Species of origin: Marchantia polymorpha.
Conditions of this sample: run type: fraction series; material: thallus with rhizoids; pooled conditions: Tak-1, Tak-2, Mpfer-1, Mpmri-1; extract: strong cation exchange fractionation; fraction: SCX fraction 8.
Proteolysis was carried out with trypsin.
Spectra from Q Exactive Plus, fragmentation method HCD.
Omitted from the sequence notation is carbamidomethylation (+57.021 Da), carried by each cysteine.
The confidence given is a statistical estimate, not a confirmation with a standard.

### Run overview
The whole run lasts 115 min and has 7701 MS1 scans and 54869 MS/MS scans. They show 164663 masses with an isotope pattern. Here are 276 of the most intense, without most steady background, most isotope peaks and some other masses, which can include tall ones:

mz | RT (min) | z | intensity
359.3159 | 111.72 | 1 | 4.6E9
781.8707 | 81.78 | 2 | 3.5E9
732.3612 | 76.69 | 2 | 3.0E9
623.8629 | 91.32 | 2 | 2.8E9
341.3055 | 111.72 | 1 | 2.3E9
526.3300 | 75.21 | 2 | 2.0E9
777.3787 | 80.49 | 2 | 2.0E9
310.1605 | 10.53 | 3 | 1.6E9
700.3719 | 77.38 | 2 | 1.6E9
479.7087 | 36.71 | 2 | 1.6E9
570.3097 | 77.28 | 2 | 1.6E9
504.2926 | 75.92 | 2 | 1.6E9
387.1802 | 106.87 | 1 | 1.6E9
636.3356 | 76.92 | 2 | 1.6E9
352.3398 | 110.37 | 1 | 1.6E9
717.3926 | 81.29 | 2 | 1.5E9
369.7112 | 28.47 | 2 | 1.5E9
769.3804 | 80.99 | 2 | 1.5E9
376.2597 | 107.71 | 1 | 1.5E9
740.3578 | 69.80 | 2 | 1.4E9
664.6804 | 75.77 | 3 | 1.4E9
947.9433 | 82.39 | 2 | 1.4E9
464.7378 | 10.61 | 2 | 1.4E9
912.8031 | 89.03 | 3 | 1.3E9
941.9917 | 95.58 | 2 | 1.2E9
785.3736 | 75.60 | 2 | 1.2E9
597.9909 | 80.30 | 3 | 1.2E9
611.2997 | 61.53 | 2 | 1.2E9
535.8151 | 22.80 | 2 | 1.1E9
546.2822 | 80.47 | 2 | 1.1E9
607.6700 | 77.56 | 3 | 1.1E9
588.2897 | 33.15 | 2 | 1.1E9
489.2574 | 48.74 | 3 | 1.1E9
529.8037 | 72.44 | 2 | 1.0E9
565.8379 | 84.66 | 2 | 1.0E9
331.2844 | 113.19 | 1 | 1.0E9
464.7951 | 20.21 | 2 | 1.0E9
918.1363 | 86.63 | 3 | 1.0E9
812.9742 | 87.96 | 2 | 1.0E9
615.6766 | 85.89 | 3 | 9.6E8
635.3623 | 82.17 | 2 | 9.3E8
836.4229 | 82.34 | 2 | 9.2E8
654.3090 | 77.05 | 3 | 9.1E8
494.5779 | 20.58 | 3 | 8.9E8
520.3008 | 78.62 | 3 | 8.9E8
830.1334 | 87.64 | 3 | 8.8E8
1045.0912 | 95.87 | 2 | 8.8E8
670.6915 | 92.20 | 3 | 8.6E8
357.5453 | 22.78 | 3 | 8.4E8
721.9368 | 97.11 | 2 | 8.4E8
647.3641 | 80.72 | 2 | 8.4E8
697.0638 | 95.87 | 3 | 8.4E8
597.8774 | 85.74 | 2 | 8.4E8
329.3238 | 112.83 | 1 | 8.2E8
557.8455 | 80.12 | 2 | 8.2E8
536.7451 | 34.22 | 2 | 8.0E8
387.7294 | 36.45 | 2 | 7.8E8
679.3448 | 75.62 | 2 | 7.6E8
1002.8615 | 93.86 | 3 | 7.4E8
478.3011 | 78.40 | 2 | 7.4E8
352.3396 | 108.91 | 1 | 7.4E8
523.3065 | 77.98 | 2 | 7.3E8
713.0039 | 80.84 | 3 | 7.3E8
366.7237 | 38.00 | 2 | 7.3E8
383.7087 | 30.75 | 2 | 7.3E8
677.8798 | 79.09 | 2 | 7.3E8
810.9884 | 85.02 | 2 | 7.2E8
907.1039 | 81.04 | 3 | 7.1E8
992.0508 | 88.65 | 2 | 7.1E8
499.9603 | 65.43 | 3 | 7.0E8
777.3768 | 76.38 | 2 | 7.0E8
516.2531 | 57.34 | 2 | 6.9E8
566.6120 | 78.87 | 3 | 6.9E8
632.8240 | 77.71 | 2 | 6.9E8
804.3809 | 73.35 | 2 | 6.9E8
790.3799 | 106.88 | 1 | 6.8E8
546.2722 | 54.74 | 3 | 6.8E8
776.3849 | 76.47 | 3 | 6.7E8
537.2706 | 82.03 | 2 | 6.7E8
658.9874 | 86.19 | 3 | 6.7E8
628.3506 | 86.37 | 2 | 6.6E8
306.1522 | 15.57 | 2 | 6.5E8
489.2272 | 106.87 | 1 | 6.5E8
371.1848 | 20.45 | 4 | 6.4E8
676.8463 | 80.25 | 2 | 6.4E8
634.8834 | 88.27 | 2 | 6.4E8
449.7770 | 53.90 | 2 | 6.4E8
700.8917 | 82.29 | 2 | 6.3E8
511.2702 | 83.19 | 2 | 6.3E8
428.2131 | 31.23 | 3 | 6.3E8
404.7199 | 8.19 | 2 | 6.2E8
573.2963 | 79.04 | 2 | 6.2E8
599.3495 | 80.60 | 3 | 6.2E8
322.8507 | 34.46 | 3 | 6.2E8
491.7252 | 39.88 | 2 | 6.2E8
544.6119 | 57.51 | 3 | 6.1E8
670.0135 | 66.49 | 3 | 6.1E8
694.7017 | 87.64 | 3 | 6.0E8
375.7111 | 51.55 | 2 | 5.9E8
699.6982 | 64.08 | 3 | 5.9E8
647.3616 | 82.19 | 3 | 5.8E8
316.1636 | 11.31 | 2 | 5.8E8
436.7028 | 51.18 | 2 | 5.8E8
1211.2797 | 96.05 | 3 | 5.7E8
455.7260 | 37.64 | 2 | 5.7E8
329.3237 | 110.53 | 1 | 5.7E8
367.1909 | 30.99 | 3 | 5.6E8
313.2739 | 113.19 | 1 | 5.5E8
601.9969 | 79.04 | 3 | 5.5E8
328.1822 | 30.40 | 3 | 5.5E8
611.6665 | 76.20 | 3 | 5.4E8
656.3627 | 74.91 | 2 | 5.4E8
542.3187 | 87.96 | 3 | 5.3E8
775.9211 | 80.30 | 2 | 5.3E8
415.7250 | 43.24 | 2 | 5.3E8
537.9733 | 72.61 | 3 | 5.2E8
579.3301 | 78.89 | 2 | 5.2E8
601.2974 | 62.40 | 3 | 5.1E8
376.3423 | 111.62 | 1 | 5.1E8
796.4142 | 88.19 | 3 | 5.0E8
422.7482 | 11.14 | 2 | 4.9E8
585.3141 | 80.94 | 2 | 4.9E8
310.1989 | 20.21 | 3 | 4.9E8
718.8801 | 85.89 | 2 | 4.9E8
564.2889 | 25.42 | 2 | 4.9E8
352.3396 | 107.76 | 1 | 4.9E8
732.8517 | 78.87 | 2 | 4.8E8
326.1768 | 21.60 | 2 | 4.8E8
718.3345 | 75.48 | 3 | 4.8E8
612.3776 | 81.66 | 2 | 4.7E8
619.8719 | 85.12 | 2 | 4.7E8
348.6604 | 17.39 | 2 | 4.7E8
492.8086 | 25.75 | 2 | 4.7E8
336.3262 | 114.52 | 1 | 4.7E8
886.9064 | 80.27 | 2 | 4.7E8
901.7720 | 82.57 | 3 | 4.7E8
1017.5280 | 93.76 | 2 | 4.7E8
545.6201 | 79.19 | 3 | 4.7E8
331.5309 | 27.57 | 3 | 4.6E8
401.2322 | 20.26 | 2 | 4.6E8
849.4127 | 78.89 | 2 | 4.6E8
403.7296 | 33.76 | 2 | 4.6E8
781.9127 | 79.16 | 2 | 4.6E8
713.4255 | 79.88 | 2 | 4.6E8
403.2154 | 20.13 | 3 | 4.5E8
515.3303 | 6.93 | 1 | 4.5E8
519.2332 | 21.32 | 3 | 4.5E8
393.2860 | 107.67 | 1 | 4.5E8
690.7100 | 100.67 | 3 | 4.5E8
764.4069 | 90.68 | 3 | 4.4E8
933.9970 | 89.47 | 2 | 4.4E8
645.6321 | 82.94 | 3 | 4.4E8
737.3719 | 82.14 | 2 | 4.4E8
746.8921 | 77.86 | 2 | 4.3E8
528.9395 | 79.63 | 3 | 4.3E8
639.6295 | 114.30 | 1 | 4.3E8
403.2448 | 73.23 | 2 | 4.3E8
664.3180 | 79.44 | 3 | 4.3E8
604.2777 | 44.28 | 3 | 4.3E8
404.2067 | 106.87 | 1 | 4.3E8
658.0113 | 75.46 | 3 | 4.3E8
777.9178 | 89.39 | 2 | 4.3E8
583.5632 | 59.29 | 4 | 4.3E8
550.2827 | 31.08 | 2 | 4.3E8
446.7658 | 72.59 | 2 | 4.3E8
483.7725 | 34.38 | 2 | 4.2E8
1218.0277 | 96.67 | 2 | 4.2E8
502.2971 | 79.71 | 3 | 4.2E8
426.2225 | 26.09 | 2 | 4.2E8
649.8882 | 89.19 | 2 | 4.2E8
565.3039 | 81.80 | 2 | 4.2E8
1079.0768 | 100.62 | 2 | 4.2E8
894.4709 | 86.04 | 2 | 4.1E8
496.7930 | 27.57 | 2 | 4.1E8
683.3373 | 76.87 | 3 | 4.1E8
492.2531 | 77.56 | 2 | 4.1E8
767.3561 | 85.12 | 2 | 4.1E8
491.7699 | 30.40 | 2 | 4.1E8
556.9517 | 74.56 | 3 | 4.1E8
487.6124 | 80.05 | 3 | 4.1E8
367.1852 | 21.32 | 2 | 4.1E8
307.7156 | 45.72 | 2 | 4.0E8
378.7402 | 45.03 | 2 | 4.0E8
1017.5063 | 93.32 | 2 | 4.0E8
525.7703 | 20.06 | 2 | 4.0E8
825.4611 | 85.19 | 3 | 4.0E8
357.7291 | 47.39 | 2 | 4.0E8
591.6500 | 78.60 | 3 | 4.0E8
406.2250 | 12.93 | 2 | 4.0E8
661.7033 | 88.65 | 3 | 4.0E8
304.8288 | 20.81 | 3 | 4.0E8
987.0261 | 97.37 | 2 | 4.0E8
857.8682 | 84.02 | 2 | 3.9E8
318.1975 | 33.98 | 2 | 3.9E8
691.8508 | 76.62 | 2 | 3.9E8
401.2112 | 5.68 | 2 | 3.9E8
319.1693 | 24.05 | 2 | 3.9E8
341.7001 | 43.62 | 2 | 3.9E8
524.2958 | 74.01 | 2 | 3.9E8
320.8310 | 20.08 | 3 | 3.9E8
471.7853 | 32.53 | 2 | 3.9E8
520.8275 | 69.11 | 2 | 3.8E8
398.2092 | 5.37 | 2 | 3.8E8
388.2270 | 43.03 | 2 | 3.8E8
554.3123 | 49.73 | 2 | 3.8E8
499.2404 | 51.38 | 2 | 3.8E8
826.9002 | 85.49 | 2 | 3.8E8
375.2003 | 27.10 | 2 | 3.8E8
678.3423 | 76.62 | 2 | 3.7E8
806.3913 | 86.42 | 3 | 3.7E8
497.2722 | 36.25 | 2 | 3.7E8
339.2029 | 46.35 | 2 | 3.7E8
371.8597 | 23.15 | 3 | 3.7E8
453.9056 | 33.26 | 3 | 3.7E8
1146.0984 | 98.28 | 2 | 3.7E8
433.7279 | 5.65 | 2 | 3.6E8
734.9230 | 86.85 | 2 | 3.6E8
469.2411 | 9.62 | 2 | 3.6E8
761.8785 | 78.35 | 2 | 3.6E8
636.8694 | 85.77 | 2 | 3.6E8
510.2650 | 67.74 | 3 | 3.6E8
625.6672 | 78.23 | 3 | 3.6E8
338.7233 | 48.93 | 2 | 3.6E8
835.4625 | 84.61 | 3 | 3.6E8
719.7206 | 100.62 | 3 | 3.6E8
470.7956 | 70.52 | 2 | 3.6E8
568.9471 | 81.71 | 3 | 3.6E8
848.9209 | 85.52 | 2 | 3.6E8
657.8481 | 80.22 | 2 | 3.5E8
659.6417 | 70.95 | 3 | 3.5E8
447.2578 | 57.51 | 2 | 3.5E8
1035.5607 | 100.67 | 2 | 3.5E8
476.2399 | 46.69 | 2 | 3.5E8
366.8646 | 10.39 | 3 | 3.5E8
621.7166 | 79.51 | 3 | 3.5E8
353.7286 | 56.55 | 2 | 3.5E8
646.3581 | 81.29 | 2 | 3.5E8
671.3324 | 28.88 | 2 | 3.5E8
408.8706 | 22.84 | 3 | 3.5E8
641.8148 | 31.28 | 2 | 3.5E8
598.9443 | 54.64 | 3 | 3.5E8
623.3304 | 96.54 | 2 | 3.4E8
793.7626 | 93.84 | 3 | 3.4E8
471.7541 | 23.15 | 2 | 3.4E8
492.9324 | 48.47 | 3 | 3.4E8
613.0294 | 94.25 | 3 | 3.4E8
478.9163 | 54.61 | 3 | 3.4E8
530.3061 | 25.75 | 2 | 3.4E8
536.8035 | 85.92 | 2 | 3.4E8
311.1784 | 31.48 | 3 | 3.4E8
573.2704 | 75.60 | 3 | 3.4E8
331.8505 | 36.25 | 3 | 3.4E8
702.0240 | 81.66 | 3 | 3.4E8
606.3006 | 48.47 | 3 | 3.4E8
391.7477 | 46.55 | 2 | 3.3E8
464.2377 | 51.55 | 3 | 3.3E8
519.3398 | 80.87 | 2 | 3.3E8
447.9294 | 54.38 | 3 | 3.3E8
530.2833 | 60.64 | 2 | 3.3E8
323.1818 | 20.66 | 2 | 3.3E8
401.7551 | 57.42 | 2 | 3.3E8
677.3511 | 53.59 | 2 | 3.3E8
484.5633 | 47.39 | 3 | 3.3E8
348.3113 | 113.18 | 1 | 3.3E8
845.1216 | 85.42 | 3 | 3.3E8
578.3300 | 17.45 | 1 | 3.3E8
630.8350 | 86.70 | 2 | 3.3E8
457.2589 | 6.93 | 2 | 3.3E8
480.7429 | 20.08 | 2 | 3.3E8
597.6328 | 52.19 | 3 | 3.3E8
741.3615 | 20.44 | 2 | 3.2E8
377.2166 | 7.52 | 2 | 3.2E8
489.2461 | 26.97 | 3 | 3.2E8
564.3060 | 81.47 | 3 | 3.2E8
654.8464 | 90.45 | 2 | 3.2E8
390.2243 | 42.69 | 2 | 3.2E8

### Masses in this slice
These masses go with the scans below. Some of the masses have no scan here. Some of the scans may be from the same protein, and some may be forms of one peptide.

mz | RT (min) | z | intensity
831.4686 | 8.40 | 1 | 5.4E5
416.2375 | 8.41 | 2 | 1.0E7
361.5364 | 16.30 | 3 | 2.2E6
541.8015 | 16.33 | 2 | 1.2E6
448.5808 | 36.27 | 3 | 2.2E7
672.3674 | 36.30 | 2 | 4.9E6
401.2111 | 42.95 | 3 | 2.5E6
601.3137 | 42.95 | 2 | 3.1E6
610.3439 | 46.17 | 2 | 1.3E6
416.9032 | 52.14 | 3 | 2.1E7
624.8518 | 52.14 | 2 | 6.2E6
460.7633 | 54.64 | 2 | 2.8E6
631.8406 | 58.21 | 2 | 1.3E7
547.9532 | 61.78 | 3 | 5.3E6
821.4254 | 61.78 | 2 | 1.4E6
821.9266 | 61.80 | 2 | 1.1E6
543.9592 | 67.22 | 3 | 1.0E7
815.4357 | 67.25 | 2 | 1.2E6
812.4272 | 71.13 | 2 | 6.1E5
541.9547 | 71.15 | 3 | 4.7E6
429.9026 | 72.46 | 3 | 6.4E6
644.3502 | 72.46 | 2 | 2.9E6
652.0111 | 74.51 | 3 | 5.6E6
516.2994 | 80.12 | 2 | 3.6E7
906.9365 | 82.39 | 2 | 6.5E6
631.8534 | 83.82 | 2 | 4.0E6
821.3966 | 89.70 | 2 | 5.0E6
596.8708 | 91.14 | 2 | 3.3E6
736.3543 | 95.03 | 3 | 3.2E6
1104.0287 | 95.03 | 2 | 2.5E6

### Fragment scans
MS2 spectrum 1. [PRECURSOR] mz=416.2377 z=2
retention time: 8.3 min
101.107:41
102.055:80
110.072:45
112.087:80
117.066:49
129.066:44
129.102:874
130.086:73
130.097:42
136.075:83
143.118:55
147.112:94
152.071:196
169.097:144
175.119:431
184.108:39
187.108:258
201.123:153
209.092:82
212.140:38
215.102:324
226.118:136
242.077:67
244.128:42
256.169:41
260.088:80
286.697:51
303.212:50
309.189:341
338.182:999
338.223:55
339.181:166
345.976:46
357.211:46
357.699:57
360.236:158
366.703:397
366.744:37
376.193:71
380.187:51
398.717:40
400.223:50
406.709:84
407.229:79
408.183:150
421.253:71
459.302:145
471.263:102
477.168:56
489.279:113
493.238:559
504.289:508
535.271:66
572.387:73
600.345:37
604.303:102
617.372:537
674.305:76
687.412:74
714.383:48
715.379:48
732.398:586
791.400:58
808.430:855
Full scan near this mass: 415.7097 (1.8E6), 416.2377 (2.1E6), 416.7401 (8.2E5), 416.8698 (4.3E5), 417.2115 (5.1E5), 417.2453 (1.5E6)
Fragment matches:
ion	m/z
K immonium	101.107
R-NH3 immonium	112.087
a2+	117.066
y1+	175.119
b3-H2O+	242.077
b3+	260.088
y5++	286.697
y2+	303.212
y3+	360.236
precursor-H2O++	407.229
y4+	459.302
y5+	572.387
y6+	687.412
Possible identities:
1. GSDLVGKR 0.90
2. VDLSNRK 0.05

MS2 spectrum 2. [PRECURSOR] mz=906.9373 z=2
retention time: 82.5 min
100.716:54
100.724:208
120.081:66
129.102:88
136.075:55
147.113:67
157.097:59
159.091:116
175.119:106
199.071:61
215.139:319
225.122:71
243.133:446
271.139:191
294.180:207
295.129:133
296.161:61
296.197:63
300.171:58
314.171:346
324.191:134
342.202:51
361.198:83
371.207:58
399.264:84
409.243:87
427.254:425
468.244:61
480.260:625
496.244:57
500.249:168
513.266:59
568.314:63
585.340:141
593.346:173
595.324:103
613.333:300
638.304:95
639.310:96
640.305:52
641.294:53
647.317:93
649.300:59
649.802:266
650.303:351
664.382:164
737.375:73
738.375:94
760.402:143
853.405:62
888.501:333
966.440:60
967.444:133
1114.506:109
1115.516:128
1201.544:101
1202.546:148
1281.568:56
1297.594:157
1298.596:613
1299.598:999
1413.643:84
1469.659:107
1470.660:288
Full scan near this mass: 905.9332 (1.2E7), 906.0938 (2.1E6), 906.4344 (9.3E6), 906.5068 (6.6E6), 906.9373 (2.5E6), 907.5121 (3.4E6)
Fragment matches: no assignments
Possible identities: not identified

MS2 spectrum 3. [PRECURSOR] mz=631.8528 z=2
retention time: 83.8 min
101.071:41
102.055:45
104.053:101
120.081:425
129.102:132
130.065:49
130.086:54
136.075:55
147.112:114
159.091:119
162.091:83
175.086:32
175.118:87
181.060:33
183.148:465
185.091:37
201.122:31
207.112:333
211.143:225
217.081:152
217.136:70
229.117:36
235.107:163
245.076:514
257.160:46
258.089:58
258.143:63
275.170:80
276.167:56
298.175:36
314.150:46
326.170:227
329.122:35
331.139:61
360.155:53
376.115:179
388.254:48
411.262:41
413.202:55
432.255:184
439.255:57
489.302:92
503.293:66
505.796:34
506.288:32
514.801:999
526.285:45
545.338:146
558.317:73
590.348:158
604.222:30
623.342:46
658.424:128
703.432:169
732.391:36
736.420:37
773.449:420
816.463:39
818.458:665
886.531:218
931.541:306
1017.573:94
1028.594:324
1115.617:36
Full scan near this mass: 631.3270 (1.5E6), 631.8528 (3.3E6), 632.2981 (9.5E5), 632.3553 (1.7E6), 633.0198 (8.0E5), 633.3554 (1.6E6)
Fragment matches:
ion	m/z
Q immonium	101.071
F immonium	120.081
y1-H2O+	129.102
y1-NH3+	130.086
y1+	147.112
internal PL-CO	183.148
internal SP	185.091
internal LD-CO	201.122
a2+	207.112
internal PL	211.143
internal LD	229.117
b2+	235.107
y2-H2O+	257.160
y2-NH3+	258.143
y2+	275.170
internal SPL	298.175
b3-H2O+	314.150
internal PLD	326.170
y3+	388.254
internal SPLD	413.202
internal PLDL	439.255
y4+	489.302
y9-H2O++	505.796
y9-NH3++	506.288
y9++	514.801
y10++	558.317
y5+	590.348
precursor-NH3++	623.342
y6+	703.432
y7+	818.458
y8+	931.541
y9+	1028.594
y10+	1115.617
Possible identities:
1. FSPLDLTTLQK 0.99

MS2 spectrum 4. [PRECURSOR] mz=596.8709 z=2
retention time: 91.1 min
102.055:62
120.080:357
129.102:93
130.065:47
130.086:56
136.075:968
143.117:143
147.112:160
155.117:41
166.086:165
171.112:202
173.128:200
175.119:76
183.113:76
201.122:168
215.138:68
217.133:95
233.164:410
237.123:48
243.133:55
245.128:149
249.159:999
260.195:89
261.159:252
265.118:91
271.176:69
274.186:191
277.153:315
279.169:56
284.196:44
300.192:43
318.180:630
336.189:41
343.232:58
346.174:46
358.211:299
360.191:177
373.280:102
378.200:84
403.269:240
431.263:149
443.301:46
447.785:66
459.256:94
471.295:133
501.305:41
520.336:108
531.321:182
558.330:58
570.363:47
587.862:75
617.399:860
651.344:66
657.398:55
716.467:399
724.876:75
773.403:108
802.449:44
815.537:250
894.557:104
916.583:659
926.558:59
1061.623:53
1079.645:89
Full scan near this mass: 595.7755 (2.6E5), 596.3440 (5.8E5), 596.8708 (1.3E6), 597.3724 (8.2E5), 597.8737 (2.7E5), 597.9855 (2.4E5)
Fragment matches:
ion	m/z
F immonium	120.080
y1-H2O+	129.102
y1-NH3+	130.086
Y immonium	136.075
y1+	147.112
internal TV-CO	173.128
internal TV-H2O	183.113
internal TV	201.122
internal PF-CO	217.133
internal FL-CO	233.164
internal YT-CO	237.123
internal PF	245.128
a2+	249.159
y2+	260.195
internal FL	261.159
internal YT	265.118
b2+	277.153
internal TVV	300.192
internal PFL	358.211
b3-H2O+	360.191
y3+	373.280
b3+	378.200
b4-H2O+	459.256
internal PFLL	471.295
y9-H2O++	531.321
b5-H2O+	558.330
precursor-H2O++	587.862
y5+	617.399
y6+	716.467
b7-H2O+	802.449
y7+	815.537
y8+	916.583
y9+	1079.645
Possible identities:
1. LYTVVPFLLK 0.99

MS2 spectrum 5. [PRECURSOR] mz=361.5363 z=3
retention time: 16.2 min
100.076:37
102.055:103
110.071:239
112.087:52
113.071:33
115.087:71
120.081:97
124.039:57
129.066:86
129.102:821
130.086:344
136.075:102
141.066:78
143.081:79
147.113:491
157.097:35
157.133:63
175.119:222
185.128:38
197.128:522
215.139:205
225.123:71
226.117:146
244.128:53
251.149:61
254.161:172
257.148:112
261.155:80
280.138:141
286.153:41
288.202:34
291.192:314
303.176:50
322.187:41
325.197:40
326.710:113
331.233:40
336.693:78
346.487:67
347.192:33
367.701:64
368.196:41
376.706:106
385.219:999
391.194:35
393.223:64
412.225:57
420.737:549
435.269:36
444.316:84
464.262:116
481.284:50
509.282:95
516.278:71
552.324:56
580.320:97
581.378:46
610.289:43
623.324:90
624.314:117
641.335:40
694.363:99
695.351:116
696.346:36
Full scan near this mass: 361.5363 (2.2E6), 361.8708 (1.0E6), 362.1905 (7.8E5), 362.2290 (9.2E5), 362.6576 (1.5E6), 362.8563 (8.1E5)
Fragment matches:
ion	m/z
a1+	102.055
R-NH3 immonium	112.087
y1-H2O+	129.102
y1-NH3+	130.086
y1+	147.113
a2+	215.139
b2-H2O+	225.123
y2-NH3+	244.128
y7+++	257.148
y2+	261.155
internal APR	325.197
y6++	336.693
y7-NH3++	376.706
y7++	385.219
y8-NH3++	412.225
y8++	420.737
internal PRPSA	509.282
y5+	516.278
internal PRPSAN	623.324
Possible identities:
1. ELAPRPSANK 0.99

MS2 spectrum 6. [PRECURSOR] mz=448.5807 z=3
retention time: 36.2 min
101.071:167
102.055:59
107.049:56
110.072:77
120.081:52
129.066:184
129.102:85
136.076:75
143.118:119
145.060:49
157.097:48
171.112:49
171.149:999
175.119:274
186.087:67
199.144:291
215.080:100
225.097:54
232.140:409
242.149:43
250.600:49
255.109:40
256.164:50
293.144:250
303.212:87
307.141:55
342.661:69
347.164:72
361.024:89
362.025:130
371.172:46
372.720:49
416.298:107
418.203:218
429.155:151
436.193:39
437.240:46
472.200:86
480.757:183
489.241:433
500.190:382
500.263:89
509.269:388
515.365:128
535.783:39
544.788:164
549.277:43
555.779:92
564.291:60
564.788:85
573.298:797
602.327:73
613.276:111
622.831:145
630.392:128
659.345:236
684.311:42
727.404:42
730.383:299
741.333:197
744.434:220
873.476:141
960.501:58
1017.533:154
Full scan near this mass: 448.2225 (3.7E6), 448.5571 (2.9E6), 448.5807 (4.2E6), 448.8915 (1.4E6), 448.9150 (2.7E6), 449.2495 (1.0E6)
Fragment matches:
ion	m/z
internal GA-CO	101.071
E immonium	102.055
internal GA	129.066
internal VG-CO	129.102
internal GS	145.060
internal VG	157.097
a2+	171.149
y1+	175.119
internal GAG	186.087
b2+	199.144
b3+	256.164
y2+	303.212
y6++	372.720
y3+	416.298
y7++	437.240
y8++	480.757
y9-H2O++	500.263
y9++	509.269
y4+	515.365
y10-H2O++	535.783
y10++	544.788
y11-H2O++	564.291
y11-NH3++	564.788
y11++	573.298
y12++	622.831
y5+	630.392
y6-NH3+	727.404
y6+	744.434
y7+	873.476
y8+	960.501
y9+	1017.533
Possible identities:
1. VVGAGSENDVLKR 0.99

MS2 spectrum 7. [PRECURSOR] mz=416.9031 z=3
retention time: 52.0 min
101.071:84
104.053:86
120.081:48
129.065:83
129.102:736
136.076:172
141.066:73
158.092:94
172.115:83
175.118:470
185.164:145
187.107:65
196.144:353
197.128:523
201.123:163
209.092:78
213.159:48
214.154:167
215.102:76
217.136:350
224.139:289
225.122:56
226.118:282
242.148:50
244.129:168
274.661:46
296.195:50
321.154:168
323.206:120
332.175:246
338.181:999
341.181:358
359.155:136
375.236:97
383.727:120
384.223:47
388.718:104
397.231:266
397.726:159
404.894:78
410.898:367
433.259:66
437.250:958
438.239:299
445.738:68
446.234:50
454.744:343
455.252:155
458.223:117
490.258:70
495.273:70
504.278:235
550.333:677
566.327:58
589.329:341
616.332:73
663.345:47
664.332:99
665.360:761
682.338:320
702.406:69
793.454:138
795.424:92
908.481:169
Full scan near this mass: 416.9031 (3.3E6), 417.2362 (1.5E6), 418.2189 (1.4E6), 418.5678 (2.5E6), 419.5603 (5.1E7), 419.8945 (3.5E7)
Fragment matches:
ion	m/z
a1+	101.071
Y immonium	136.076
y1-NH3+	158.092
y1+	175.118
internal LV-CO	185.164
internal VD-CO	187.107
internal LV	213.159
a2+	214.154
internal VD	215.102
b2-H2O+	224.139
b2-NH3+	225.122
b2+	242.148
internal DK	244.129
y2-NH3+	321.154
b3-H2O+	323.206
y2+	338.181
b6-H2O++	341.181
internal DKD	359.155
y6-NH3++	388.718
y6++	397.231
b7-H2O++	397.726
precursor-H2O+++	410.898
y3+	437.250
y7-H2O++	445.738
y7-NH3++	446.234
y7++	454.744
internal VDKD	458.223
y8-H2O++	495.273
y8++	504.278
y4+	550.333
b5-H2O+	566.327
y5+	665.360
b6-NH3+	682.338
y6+	793.454
b7-NH3+	795.424
y7+	908.481
Possible identities:
1. QLVDKDLVYR 0.99

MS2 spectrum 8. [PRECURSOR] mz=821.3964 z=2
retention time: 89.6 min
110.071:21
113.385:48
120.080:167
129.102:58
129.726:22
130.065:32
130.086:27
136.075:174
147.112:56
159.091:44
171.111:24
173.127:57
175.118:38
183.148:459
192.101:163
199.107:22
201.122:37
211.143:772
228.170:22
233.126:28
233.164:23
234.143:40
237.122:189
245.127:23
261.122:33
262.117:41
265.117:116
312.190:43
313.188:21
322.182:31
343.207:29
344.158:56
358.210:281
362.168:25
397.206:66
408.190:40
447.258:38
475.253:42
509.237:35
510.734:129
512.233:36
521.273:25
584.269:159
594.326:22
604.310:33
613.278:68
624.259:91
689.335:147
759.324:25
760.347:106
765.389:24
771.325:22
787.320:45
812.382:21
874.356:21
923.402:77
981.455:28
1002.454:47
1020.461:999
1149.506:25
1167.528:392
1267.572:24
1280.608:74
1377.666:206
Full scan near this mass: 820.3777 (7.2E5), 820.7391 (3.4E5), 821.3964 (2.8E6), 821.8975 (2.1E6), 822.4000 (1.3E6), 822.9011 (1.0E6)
Fragment matches:
ion	m/z
F immonium	120.080
y1-H2O+	129.102
y1-NH3+	130.086
Y immonium	136.075
y1+	147.112
internal TP-CO	171.111
internal PL-CO	183.148
internal TP	199.107
internal PL	211.143
internal PY-CO	233.126
y2+	234.143
a2+	237.122
internal FP	245.127
internal PY	261.122
b2+	265.117
internal TPL	312.190
b3-H2O+	344.158
internal PLF	358.210
b3+	362.168
y3+	397.206
internal FPY	408.190
a4+	447.258
b4+	475.253
internal PYFT	509.237
y8++	510.734
y4+	512.233
internal LFPY	521.273
y9++	584.269
b5-H2O+	604.310
y5+	613.278
internal PYFTD	624.259
y11++	689.335
y6+	760.347
internal PLFPYF	765.389
internal PYFTDY	787.320
precursor-H2O++	812.382
y7+	923.402
y8-H2O+	1002.454
y8+	1020.461
y9+	1167.528
y10+	1280.608
y11+	1377.666
Possible identities:
1. YTPLFPYFTDYSK 0.99

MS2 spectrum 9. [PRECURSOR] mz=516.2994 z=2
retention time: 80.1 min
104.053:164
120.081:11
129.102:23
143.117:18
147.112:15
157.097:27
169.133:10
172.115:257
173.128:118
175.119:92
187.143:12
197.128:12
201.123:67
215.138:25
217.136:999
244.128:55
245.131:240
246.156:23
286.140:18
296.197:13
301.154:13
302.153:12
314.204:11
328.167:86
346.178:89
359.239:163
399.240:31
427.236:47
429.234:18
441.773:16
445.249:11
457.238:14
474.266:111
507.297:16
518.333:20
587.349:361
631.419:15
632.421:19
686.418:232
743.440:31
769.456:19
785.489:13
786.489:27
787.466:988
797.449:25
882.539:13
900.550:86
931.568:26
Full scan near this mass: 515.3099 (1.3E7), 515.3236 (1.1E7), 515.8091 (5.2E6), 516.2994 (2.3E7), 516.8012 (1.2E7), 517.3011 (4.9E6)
Fragment matches:
ion	m/z
M immonium	104.053
internal TV-CO	173.128
y1+	175.119
internal IT-CO	187.143
internal IT-H2O	197.128
internal TV	201.123
internal IT	215.138
a2+	217.136
b2+	245.131
y2+	246.156
b3-H2O+	328.167
b3+	346.178
y3+	359.239
b4-H2O+	427.236
internal TVID	429.234
y8-H2O++	441.773
b4+	445.249
y4-NH3+	457.238
y4+	474.266
precursor-H2O++	507.297
y5+	587.349
y6+	686.418
y7-H2O+	769.456
y7+	787.466
y8-H2O+	882.539
y8+	900.550
Possible identities:
1. MITVIDLAR 0.99

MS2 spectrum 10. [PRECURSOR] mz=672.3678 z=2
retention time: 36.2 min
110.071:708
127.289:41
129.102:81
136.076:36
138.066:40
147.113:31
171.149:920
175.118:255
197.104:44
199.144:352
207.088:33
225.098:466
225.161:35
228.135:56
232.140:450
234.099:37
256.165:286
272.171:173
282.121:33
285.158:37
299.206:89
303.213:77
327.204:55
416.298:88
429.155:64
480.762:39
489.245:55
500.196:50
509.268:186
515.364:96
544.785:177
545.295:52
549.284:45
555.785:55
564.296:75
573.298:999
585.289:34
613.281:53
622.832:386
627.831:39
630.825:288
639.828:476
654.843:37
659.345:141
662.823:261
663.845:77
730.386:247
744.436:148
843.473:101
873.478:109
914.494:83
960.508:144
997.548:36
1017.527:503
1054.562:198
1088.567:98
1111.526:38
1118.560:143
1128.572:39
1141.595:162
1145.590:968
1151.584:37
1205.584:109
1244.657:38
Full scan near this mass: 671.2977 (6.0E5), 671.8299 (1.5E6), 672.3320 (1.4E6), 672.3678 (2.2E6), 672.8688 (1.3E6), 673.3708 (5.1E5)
The same neutral mass as scan 6, at another charge and at about the same time. The peaks in common include that scan's y7+, y8+, y8++, y9+, y9++, y10++, y11++ and y12++.
Fragment matches:
ion	m/z
a2+	171.149
y1+	175.118
b2+	199.144
internal VGA	228.135
b3+	256.165
internal VGAG	285.158
a4+	299.206
y2+	303.213
b4+	327.204
y3+	416.298
y8++	480.762
y9++	509.268
y4+	515.364
y10++	544.785
y11-H2O++	564.296
y11++	573.298
y12++	622.832
y6+	744.436
y7+	873.478
y8+	960.508
y9+	1017.527
y10+	1088.567
y11-NH3+	1128.572
y11+	1145.590
y12+	1244.657
Possible identities:
1. VVGAGSENDVLKR 0.99
Further peaks fit a co-eluting peptide: HSGM[Oxidation]AIAGLAADGR/2 at m/z 671.83, with b2+ 225.098, y2+ 232.140, b3+ 282.121, b4+ 429.155, y7+ 659.345, y8+ 730.386, y12+ 1118.560, y13+ 1205.584

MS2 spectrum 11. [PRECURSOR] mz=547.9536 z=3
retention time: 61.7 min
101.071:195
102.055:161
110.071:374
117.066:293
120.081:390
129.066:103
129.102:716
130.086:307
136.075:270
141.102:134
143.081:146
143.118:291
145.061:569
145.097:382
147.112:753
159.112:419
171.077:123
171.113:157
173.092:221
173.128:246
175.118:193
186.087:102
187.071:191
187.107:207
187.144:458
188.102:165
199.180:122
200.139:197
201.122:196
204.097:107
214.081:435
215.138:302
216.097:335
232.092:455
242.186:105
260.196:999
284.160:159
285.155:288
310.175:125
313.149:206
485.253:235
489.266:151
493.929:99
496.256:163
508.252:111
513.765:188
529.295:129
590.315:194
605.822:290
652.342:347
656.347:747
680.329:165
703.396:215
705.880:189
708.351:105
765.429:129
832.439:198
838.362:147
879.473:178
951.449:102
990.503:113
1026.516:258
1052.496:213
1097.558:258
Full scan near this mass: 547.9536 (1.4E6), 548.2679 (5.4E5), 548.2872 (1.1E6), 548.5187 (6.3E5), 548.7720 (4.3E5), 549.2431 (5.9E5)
Fragment matches:
ion	m/z
internal AG-CO	101.071
E immonium	102.055
H immonium	110.071
a2+	117.066
internal AG	129.066
y1-H2O+	129.102
y1-NH3+	130.086
b2+	145.061
y1+	147.112
internal SV-CO	159.112
internal VT-CO	173.128
internal SV	187.107
internal TI-CO	187.144
internal VT	201.122
a3+	204.097
b3-H2O+	214.081
internal TI	215.138
internal TGG	216.097
b3+	232.092
y2-H2O+	242.186
y2+	260.196
b4-H2O+	313.149
y9++	485.253
y5+	489.266
y10++	513.765
y6+	590.315
y12++	605.822
y13++	656.347
y7+	703.396
y14++	705.880
y8+	832.439
y10+	1026.516
y11+	1097.558
Possible identities:
1. SGSVTIAGHELTGGDIK 0.99

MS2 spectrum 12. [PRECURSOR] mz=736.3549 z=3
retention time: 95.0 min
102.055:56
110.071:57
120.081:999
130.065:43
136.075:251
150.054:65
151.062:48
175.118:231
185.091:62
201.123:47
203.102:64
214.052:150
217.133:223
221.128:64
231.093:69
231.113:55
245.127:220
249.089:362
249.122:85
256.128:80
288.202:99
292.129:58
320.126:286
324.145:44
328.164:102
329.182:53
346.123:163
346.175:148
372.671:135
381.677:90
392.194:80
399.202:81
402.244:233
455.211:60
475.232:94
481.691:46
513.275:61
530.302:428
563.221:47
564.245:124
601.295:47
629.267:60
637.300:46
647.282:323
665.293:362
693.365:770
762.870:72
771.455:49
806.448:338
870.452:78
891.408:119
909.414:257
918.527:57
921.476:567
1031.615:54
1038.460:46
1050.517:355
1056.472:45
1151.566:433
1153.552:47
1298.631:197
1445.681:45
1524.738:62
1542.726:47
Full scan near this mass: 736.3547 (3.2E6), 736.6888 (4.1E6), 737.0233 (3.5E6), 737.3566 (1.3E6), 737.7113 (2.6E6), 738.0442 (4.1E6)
Fragment matches:
ion	m/z
E immonium	102.055
F immonium	120.081
Y immonium	136.075
y1+	175.118
b2-CH4SO+	185.091
internal PF-CO	217.133
internal FT-CO	221.128
internal FT-H2O	231.113
internal PF	245.127
b2+	249.089
internal FT	249.122
b3-CH4SO+	256.128
y2+	288.202
a3+	292.129
b3+	320.126
internal PFT-H2O	328.164
internal TED	346.123
internal PFT	346.175
internal PFF	392.194
y3+	402.244
y4-NH3+	513.275
y4+	530.302
b5+	564.245
b6-CH4SO+	601.295
a6+	637.300
b6-H2O+	647.282
b6+	665.293
y5+	693.365
y12-H2O++	762.870
y6+	806.448
b8-H2O+	891.408
b8+	909.414
y7+	921.476
y8+	1050.517
b9+	1056.472
y9+	1151.566
y10+	1298.631
y12-H2O+	1524.738
Possible identities:
1. TM[Oxidation]APFTPFFTEDLYQNLR 0.99

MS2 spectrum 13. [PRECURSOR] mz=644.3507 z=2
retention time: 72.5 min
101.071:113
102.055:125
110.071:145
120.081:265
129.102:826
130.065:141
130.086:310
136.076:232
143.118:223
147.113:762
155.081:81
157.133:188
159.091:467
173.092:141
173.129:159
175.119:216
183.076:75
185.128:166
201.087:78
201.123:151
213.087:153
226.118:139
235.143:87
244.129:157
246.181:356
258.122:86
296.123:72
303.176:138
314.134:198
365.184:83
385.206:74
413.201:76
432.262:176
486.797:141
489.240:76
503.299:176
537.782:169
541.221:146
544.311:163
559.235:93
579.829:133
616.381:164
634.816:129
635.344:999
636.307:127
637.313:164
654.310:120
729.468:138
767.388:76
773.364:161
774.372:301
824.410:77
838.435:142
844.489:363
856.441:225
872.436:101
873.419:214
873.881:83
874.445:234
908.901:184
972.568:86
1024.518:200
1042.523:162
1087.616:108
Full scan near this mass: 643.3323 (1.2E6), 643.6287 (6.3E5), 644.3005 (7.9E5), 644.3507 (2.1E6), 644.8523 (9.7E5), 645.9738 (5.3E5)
Fragment matches:
ion	m/z
a1+	102.055
y1-H2O+	129.102
y1-NH3+	130.086
y1+	147.113
internal IA-CO	157.133
W immonium	159.091
a2+	173.092
b2-H2O+	183.076
internal IA	185.128
b2+	201.087
internal DK	244.129
y2+	246.181
internal AW	258.122
y3+	432.262
y8++	486.797
y4+	503.299
b5-H2O+	541.221
y9++	544.311
b5+	559.235
y10++	579.829
y5+	616.381
precursor-H2O++	635.344
b6-H2O+	654.310
y6+	729.468
b7-H2O+	767.388
b8-H2O+	838.435
y7+	844.489
b8+	856.441
b9-H2O+	1024.518
b9+	1042.523
y9+	1087.616
Possible identities:
1. EADKDIIAWVK 0.99

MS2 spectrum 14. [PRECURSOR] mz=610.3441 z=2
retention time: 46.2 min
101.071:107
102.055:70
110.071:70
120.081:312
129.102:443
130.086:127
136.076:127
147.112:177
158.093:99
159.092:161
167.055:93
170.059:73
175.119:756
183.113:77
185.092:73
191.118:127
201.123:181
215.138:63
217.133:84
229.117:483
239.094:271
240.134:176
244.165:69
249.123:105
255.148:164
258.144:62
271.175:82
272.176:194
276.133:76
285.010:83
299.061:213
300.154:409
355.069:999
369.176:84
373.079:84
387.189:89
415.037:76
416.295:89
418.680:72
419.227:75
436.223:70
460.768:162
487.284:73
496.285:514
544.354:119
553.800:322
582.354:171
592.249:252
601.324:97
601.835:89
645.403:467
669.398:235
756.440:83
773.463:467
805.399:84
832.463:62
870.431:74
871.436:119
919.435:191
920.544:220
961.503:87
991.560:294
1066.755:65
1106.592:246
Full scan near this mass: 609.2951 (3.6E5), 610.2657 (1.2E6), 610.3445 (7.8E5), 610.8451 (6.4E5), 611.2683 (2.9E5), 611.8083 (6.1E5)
Fragment matches:
ion	m/z
Q immonium	101.071
F immonium	120.081
y1-NH3+	158.093
y1+	175.119
a2+	201.123
b2+	229.117
internal FQ	276.133
b3+	300.154
y3+	416.295
y7++	460.768
y8-H2O++	487.284
y8++	496.285
y4+	544.354
y9++	553.800
precursor-NH3++	601.835
y5+	645.403
y6-NH3+	756.440
y6+	773.463
y8+	991.560
y9+	1106.592
Possible identities:
1. IDAFQTQLKR 0.99

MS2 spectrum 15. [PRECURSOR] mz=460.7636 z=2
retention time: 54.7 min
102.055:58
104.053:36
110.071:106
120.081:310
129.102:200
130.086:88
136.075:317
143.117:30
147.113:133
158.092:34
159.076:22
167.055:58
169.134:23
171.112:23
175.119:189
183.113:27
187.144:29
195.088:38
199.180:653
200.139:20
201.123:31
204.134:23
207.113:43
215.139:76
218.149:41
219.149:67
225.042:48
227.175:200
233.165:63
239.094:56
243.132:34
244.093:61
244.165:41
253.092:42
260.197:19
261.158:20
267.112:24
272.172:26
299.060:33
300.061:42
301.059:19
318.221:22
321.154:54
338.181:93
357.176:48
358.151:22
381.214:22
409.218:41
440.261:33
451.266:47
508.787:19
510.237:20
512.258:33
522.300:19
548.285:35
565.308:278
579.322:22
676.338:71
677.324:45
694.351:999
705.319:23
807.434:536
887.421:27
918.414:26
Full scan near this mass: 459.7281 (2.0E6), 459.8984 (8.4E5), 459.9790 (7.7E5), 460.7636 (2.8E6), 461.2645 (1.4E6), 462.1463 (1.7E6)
Fragment matches:
ion	m/z
E immonium	102.055
Y immonium	136.075
y1-NH3+	158.092
y1+	175.119
a2+	199.180
internal LE-CO	215.139
b2+	227.175
internal LE	243.132
internal EN	244.093
y2-NH3+	321.154
y2+	338.181
internal LEN	357.176
y3+	451.266
y4-NH3+	548.285
y4+	565.308
y5-H2O+	676.338
y5-NH3+	677.324
y5+	694.351
y6+	807.434
Possible identities:
1. ILENIYR 0.99

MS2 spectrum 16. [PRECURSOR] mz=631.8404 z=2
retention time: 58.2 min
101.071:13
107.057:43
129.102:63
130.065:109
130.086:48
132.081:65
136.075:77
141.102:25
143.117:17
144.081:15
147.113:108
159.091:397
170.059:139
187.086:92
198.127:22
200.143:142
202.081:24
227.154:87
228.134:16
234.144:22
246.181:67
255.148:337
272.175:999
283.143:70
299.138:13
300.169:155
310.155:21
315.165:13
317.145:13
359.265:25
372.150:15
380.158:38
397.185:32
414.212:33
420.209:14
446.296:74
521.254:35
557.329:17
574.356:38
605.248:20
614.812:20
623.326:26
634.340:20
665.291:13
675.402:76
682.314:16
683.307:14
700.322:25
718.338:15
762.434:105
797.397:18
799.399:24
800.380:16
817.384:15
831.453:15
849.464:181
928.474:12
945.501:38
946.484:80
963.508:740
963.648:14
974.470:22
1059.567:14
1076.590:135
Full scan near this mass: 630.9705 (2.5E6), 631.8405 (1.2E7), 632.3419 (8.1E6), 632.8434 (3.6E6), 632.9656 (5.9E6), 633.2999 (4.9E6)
Fragment matches:
ion	m/z
Q immonium	101.071
y1-H2O+	129.102
y1-NH3+	130.086
y1+	147.113
W immonium	159.091
internal NS	202.081
internal IN	228.134
y2+	246.181
a2+	272.175
b2+	300.169
internal INS	315.165
internal STQ	317.145
y3+	359.265
b3-NH3+	397.185
b3+	414.212
y4+	446.296
y5-NH3+	557.329
y5+	574.356
precursor-NH3++	623.326
y6+	675.402
y7+	762.434
b7+	817.384
y8-H2O+	831.453
y8+	849.464
y9-H2O+	945.501
y9-NH3+	946.484
y9+	963.508
y10-NH3+	1059.567
y10+	1076.590
Possible identities:
1. WINSSTQSLVK 0.99

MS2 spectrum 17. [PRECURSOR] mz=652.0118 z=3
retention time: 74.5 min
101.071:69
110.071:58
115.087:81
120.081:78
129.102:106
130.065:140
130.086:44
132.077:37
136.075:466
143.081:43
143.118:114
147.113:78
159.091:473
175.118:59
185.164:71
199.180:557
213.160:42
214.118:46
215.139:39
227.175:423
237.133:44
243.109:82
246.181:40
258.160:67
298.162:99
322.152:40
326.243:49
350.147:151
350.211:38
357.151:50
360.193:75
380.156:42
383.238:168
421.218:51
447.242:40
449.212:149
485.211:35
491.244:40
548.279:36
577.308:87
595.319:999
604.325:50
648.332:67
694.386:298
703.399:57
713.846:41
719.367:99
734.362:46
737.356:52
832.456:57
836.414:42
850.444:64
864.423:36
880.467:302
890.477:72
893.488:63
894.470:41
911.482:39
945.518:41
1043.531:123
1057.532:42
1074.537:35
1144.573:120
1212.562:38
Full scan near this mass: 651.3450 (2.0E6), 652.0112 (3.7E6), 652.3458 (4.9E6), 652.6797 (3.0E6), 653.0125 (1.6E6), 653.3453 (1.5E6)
Fragment matches:
ion	m/z
Q immonium	101.071
H immonium	110.071
y1-H2O+	129.102
y1-NH3+	130.086
Y immonium	136.075
y1+	147.113
W immonium	159.091
internal LV-CO	185.164
a2+	199.180
internal LV	213.160
internal VN	214.118
b2+	227.175
internal HV	237.133
internal NQ	243.109
y2+	246.181
y5++	298.162
internal YW-CO	322.152
b3+	326.243
internal YW	350.147
internal NNQ	357.151
y3+	383.238
internal VPDH	449.212
internal NNQQ	485.211
y5-H2O+	577.308
y5+	595.319
y6+	694.386
y14++	864.423
y7+	880.467
b8-H2O+	893.488
b8-NH3+	894.470
b8+	911.482
y8+	1043.531
b9-NH3+	1057.532
y9+	1144.573
Possible identities:
1. LLVNNQQTYWVPDHVK 0.99

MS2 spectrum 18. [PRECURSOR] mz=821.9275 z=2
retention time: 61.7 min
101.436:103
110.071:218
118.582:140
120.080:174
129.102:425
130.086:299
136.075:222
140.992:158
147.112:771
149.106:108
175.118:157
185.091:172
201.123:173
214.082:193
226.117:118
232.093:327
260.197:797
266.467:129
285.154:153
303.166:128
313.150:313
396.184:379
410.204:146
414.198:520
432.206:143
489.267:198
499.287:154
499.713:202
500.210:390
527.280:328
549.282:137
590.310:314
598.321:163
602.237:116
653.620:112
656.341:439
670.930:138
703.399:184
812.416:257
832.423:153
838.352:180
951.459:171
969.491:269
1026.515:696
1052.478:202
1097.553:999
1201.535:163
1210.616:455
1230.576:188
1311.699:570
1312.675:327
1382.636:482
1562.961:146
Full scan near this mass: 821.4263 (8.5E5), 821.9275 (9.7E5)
Fragment matches:
ion	m/z
H immonium	110.071
y1-H2O+	129.102
y1-NH3+	130.086
y1+	147.112
internal VT	201.123
b3-H2O+	214.082
b3+	232.093
y2+	260.197
b4-H2O+	313.150
b5-H2O+	414.198
b5+	432.206
y5+	489.267
b6-H2O+	527.280
y11++	549.282
y6+	590.310
b7-H2O+	598.321
y13++	656.341
y7+	703.399
precursor-H2O++	812.416
y9+	969.491
y10+	1026.515
y11+	1097.553
b13+	1210.616
y13+	1311.699
b15+	1382.636
Possible identities:
1. SGSVTIAGHELTGGDIK isolated at M+1 0.99

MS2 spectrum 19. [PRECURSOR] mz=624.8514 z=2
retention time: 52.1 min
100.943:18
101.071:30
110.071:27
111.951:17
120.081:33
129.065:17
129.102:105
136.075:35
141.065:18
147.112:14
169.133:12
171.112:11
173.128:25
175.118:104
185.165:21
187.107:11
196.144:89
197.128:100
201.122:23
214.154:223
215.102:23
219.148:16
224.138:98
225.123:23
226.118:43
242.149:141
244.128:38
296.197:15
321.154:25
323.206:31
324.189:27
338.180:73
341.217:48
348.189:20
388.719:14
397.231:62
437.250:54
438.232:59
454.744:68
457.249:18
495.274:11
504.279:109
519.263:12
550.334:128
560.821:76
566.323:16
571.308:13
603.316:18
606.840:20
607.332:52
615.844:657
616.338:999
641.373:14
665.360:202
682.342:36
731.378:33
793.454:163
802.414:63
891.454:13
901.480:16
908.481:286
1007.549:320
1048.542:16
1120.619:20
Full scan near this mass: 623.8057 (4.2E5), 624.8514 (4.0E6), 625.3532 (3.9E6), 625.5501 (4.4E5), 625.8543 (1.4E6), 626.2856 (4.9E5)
Same neutral mass as scan 7, at another charge and at about the same time. Shared peaks include scan 7's y3+, y4+, y5+, y6+, y6++, y7+, y7++ and y8++.
Fragment matches:
ion	m/z
a1+	101.071
Y immonium	136.075
y1+	175.118
internal VD-CO	187.107
a2+	214.154
internal VD	215.102
b2-H2O+	224.138
b2-NH3+	225.123
b2+	242.149
internal DK	244.128
y2-NH3+	321.154
b3-H2O+	323.206
b3-NH3+	324.189
y2+	338.180
b3+	341.217
y6-NH3++	388.719
y6++	397.231
y3+	437.250
b4-H2O+	438.232
y7++	454.744
y8-H2O++	495.274
y8++	504.279
y4+	550.334
y9++	560.821
b5-H2O+	566.323
precursor-H2O++	615.844
precursor-NH3++	616.338
y5+	665.360
b6-NH3+	682.342
y6+	793.454
y7-NH3+	891.454
y7+	908.481
y8+	1007.549
Possible identities:
1. QLVDKDLVYR 0.99
Further peaks fit a co-eluting peptide: TVFVAGATGNVGR/2 at m/z 624.84, with b2+ 201.122, b3+ 348.189, y6+ 603.316, y8+ 731.378, y9+ 802.414, y10+ 901.480

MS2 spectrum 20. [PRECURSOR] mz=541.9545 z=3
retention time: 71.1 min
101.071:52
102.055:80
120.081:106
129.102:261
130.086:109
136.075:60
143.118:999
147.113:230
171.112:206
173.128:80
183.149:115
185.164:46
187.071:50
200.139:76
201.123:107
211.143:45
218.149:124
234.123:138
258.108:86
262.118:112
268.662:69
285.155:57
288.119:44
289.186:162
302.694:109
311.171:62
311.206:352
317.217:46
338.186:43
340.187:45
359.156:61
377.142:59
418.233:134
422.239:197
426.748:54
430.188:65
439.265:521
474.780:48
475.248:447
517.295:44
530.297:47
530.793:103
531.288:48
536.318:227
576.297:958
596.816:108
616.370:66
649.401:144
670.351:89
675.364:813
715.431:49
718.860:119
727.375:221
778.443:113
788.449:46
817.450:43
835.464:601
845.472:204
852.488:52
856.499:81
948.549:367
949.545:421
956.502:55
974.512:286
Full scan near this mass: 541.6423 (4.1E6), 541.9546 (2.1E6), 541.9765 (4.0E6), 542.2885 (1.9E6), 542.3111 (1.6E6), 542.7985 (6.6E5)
Fragment matches:
ion	m/z
Q immonium	101.071
E immonium	102.055
F immonium	120.081
y1-H2O+	129.102
y1-NH3+	130.086
a2+	143.118
y1+	147.113
b2+	171.112
internal AEG	258.108
b3+	285.155
y3+	317.217
internal NFD	377.142
y8-NH3++	418.233
y8++	426.748
y5+	517.295
y10-H2O++	530.297
y10-NH3++	530.793
y11++	596.816
y6+	616.370
y12++	670.351
y7+	715.431
y13-NH3++	718.860
y13++	727.375
y8-NH3+	835.464
y8+	852.488
y9+	949.545
Possible identities:
1. GINFDQPHVVAEGLK 0.99
Further peaks fit a co-eluting peptide: KPVNPIEGIVTGEAAK/3 at m/z 541.64, with y2+ 218.149, y3+ 289.186, b4+ 439.265, y5+ 475.248, b5+ 536.318, y6+ 576.297, b6+ 649.401, y7+ 675.364, b7+ 778.443, y8+ 788.449, y9+ 845.472, b9+ 948.549, y10+ 974.512

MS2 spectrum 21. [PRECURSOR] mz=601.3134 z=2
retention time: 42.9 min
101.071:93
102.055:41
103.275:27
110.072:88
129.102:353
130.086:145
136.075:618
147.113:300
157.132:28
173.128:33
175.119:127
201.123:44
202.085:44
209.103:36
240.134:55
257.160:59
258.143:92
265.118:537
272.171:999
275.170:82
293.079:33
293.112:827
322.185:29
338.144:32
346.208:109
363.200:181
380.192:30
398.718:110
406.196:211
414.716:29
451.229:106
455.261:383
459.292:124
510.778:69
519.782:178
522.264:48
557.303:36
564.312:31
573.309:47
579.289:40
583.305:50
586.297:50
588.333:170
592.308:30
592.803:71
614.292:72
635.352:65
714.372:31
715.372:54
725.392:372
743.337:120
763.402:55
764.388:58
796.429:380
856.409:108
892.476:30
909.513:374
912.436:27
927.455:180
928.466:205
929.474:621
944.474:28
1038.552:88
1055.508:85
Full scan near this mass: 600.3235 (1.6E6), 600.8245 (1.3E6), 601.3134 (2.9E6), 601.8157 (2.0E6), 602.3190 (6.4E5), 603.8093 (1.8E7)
Fragment matches:
ion	m/z
Q immonium	101.071
E immonium	102.055
H immonium	110.072
y1-H2O+	129.102
y1-NH3+	130.086
Y immonium	136.075
y1+	147.113
internal AH	209.103
y2-H2O+	257.160
y2-NH3+	258.143
a2+	265.118
y2+	275.170
b2+	293.112
internal LAH	322.185
internal AHE	338.144
y3+	346.208
y6++	363.200
internal HEL	380.192
y7++	398.718
b3+	406.196
internal ELAH	451.229
y8++	455.261
y4+	459.292
y9-H2O++	510.778
y9++	519.782
a5+	586.297
y5+	588.333
precursor-H2O++	592.308
precursor-NH3++	592.803
b5+	614.292
y6+	725.392
b6+	743.337
y7+	796.429
y8+	909.513
b8+	927.455
b8+ isotope	928.466
y9+	1038.552
b9+	1055.508
Possible identities:
1. YELAHELAQK 0.99

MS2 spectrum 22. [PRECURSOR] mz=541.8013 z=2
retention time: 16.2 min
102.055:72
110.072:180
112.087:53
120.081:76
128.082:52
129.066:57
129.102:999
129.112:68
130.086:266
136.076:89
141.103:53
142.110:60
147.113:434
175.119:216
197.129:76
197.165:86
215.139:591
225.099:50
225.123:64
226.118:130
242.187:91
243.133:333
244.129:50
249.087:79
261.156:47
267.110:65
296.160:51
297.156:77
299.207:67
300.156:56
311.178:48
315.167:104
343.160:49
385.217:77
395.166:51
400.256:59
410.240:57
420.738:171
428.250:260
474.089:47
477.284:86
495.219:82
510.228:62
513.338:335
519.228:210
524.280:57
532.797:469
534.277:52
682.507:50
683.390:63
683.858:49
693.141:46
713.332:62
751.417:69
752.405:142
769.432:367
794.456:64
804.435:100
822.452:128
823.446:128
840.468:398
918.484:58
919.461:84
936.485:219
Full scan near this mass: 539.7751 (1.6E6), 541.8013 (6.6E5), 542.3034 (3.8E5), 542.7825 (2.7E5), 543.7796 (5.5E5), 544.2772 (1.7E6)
Same neutral mass as scan 5, in a different charge state and at about the same time. Shared peaks include that scan's y1+, y2+, y7++ and y8++.
Fragment matches:
ion	m/z
a1+	102.055
R-NH3 immonium	112.087
y1-H2O+	129.102
y1-NH3+	130.086
y1+	147.113
a2+	215.139
b2-H2O+	225.123
b2+	243.133
y2-NH3+	244.129
y2+	261.156
b3-H2O+	296.160
y3-NH3+	315.167
y7++	385.217
y8++	420.738
y9++	477.284
precursor-H2O++	532.797
b7+	751.417
y7-NH3+	752.405
y7+	769.432
a8+	794.456
b8-H2O+	804.435
b8+	822.452
y8-NH3+	823.446
y8+	840.468
b9-H2O+	918.484
b9-NH3+	919.461
b9+	936.485
Possible identities:
1. ELAPRPSANK 0.99

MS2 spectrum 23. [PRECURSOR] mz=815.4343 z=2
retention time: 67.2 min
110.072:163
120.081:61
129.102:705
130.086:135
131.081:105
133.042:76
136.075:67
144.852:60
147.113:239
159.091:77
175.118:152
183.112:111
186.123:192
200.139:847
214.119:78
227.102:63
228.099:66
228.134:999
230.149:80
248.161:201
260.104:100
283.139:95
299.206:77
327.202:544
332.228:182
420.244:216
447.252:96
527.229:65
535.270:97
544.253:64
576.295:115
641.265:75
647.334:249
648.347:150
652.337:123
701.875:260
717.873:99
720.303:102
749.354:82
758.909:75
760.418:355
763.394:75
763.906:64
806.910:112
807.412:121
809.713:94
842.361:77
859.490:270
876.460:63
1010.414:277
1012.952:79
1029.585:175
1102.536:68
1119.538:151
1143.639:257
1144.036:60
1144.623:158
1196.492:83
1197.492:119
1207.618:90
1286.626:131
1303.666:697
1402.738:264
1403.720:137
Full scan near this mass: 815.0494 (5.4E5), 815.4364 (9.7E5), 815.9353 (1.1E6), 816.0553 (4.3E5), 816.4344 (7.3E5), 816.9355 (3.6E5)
Fragment matches:
ion	m/z
y1-H2O+	129.102
y1-NH3+	130.086
C(cam) immonium	133.042
y1+	147.113
internal GK	186.123
a2+	200.139
b2+	228.134
internal VC	260.104
a3+	299.206
b3+	327.202
y3+	332.228
y4+	447.252
y5+	576.295
b6-NH3+	641.265
y6+	647.334
y12++	652.337
y13++	701.875
y7+	760.418
precursor-NH3++	806.910
precursor-NH3++ isotope	807.412
y8+	859.490
y10+	1029.585
y11+	1143.639
y12-NH3+	1286.626
y12+	1303.666
y13+	1402.738
Possible identities:
1. NLVCNGLVLAEDGKK 0.99

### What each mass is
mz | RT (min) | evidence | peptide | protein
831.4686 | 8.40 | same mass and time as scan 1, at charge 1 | GSDLVGKR | isoleucine--tRNA ligase (A0AAF6BU49)
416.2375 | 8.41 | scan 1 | GSDLVGKR | isoleucine--tRNA ligase (A0AAF6BU49)
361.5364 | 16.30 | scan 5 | ELAPRPSANK | 60S ribosomal protein L36 (A0A176VE10)
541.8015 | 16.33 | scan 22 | ELAPRPSANK | 60S ribosomal protein L36 (A0A176VE10)
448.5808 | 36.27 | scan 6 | VVGAGSENDVLKR | isoleucine--tRNA ligase (A0AAF6BU49)
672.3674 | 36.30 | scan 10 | VVGAGSENDVLKR | isoleucine--tRNA ligase (A0AAF6BU49)
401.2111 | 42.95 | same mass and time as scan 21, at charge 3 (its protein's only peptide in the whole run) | YELAHELAQK | Protein yippee-like (A0AAF6B8X3) (rests on one peptide)
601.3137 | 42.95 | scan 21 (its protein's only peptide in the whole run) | YELAHELAQK | Protein yippee-like (A0AAF6B8X3) (rests on one peptide)
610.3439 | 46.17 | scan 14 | IDAFQTQLKR | isoleucine--tRNA ligase (A0AAF6BU49)
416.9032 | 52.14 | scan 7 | QLVDKDLVYR | isoleucine--tRNA ligase (A0AAF6BU49)
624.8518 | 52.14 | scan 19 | QLVDKDLVYR | isoleucine--tRNA ligase (A0AAF6BU49)
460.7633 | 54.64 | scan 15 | ILENIYR | O-methyltransferase domain-containing protein (A0AAF6AV49)
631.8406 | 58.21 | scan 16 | WINSSTQSLVK | isoleucine--tRNA ligase (A0AAF6BU49)
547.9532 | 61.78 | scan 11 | SGSVTIAGHELTGGDIK | isoleucine--tRNA ligase (A0AAF6BU49)
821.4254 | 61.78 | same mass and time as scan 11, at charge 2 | SGSVTIAGHELTGGDIK | isoleucine--tRNA ligase (A0AAF6BU49)
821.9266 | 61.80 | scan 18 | SGSVTIAGHELTGGDIK isolated at M+1 | isoleucine--tRNA ligase (A0AAF6BU49)
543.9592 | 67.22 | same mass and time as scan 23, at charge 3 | NLVCNGLVLAEDGKK | isoleucine--tRNA ligase (A0AAF6BU49)
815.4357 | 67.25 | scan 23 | NLVCNGLVLAEDGKK | isoleucine--tRNA ligase (A0AAF6BU49)
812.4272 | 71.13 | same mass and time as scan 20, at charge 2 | GINFDQPHVVAEGLK | O-methyltransferase domain-containing protein (A0AAF6AV49)
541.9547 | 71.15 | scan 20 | GINFDQPHVVAEGLK | O-methyltransferase domain-containing protein (A0AAF6AV49)
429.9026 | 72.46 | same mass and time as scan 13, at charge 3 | EADKDIIAWVK | isoleucine--tRNA ligase (A0AAF6BU49)
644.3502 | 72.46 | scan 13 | EADKDIIAWVK | isoleucine--tRNA ligase (A0AAF6BU49)
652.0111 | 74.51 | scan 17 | LLVNNQQTYWVPDHVK | isoleucine--tRNA ligase (A0AAF6BU49)
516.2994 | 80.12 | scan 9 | MITVIDLAR | isoleucine--tRNA ligase (A0AAF6BU49)
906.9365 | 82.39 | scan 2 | not assigned | -
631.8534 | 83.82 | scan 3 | FSPLDLTTLQK | isoleucine--tRNA ligase (A0AAF6BU49)
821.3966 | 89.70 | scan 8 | YTPLFPYFTDYSK | isoleucine--tRNA ligase (A0AAF6BU49)
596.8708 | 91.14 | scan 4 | LYTVVPFLLK | isoleucine--tRNA ligase (A0AAF6BU49)
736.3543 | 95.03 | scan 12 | TM[Oxidation]APFTPFFTEDLYQNLR | isoleucine--tRNA ligase (A0AAF6BU49)
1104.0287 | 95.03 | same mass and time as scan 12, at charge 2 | TM[Oxidation]APFTPFFTEDLYQNLR | isoleucine--tRNA ligase (A0AAF6BU49)

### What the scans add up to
- Scans 1, 3, 4, 6, 7, 8, 9, 10, 11, 12, 13, 14, 16, 17, 18, 19 and 23: 14 peptides of isoleucine--tRNA ligase (Mp_6g20330, A0AAF6BU49). These scans cover residues 26-35, 166-175, 324-344, 414-424, 468-483, 630-644, 722-732, 740-750, 761-770, 813-830, 863-871, 968-984 and 1054-1066 of its 1188 residues.
- Scans 15 and 20: 2 peptides of O-methyltransferase domain-containing protein (Mp_1g28130, A0AAF6AV49). These scans cover residues 226-240 and 278-284 of its 363 residues.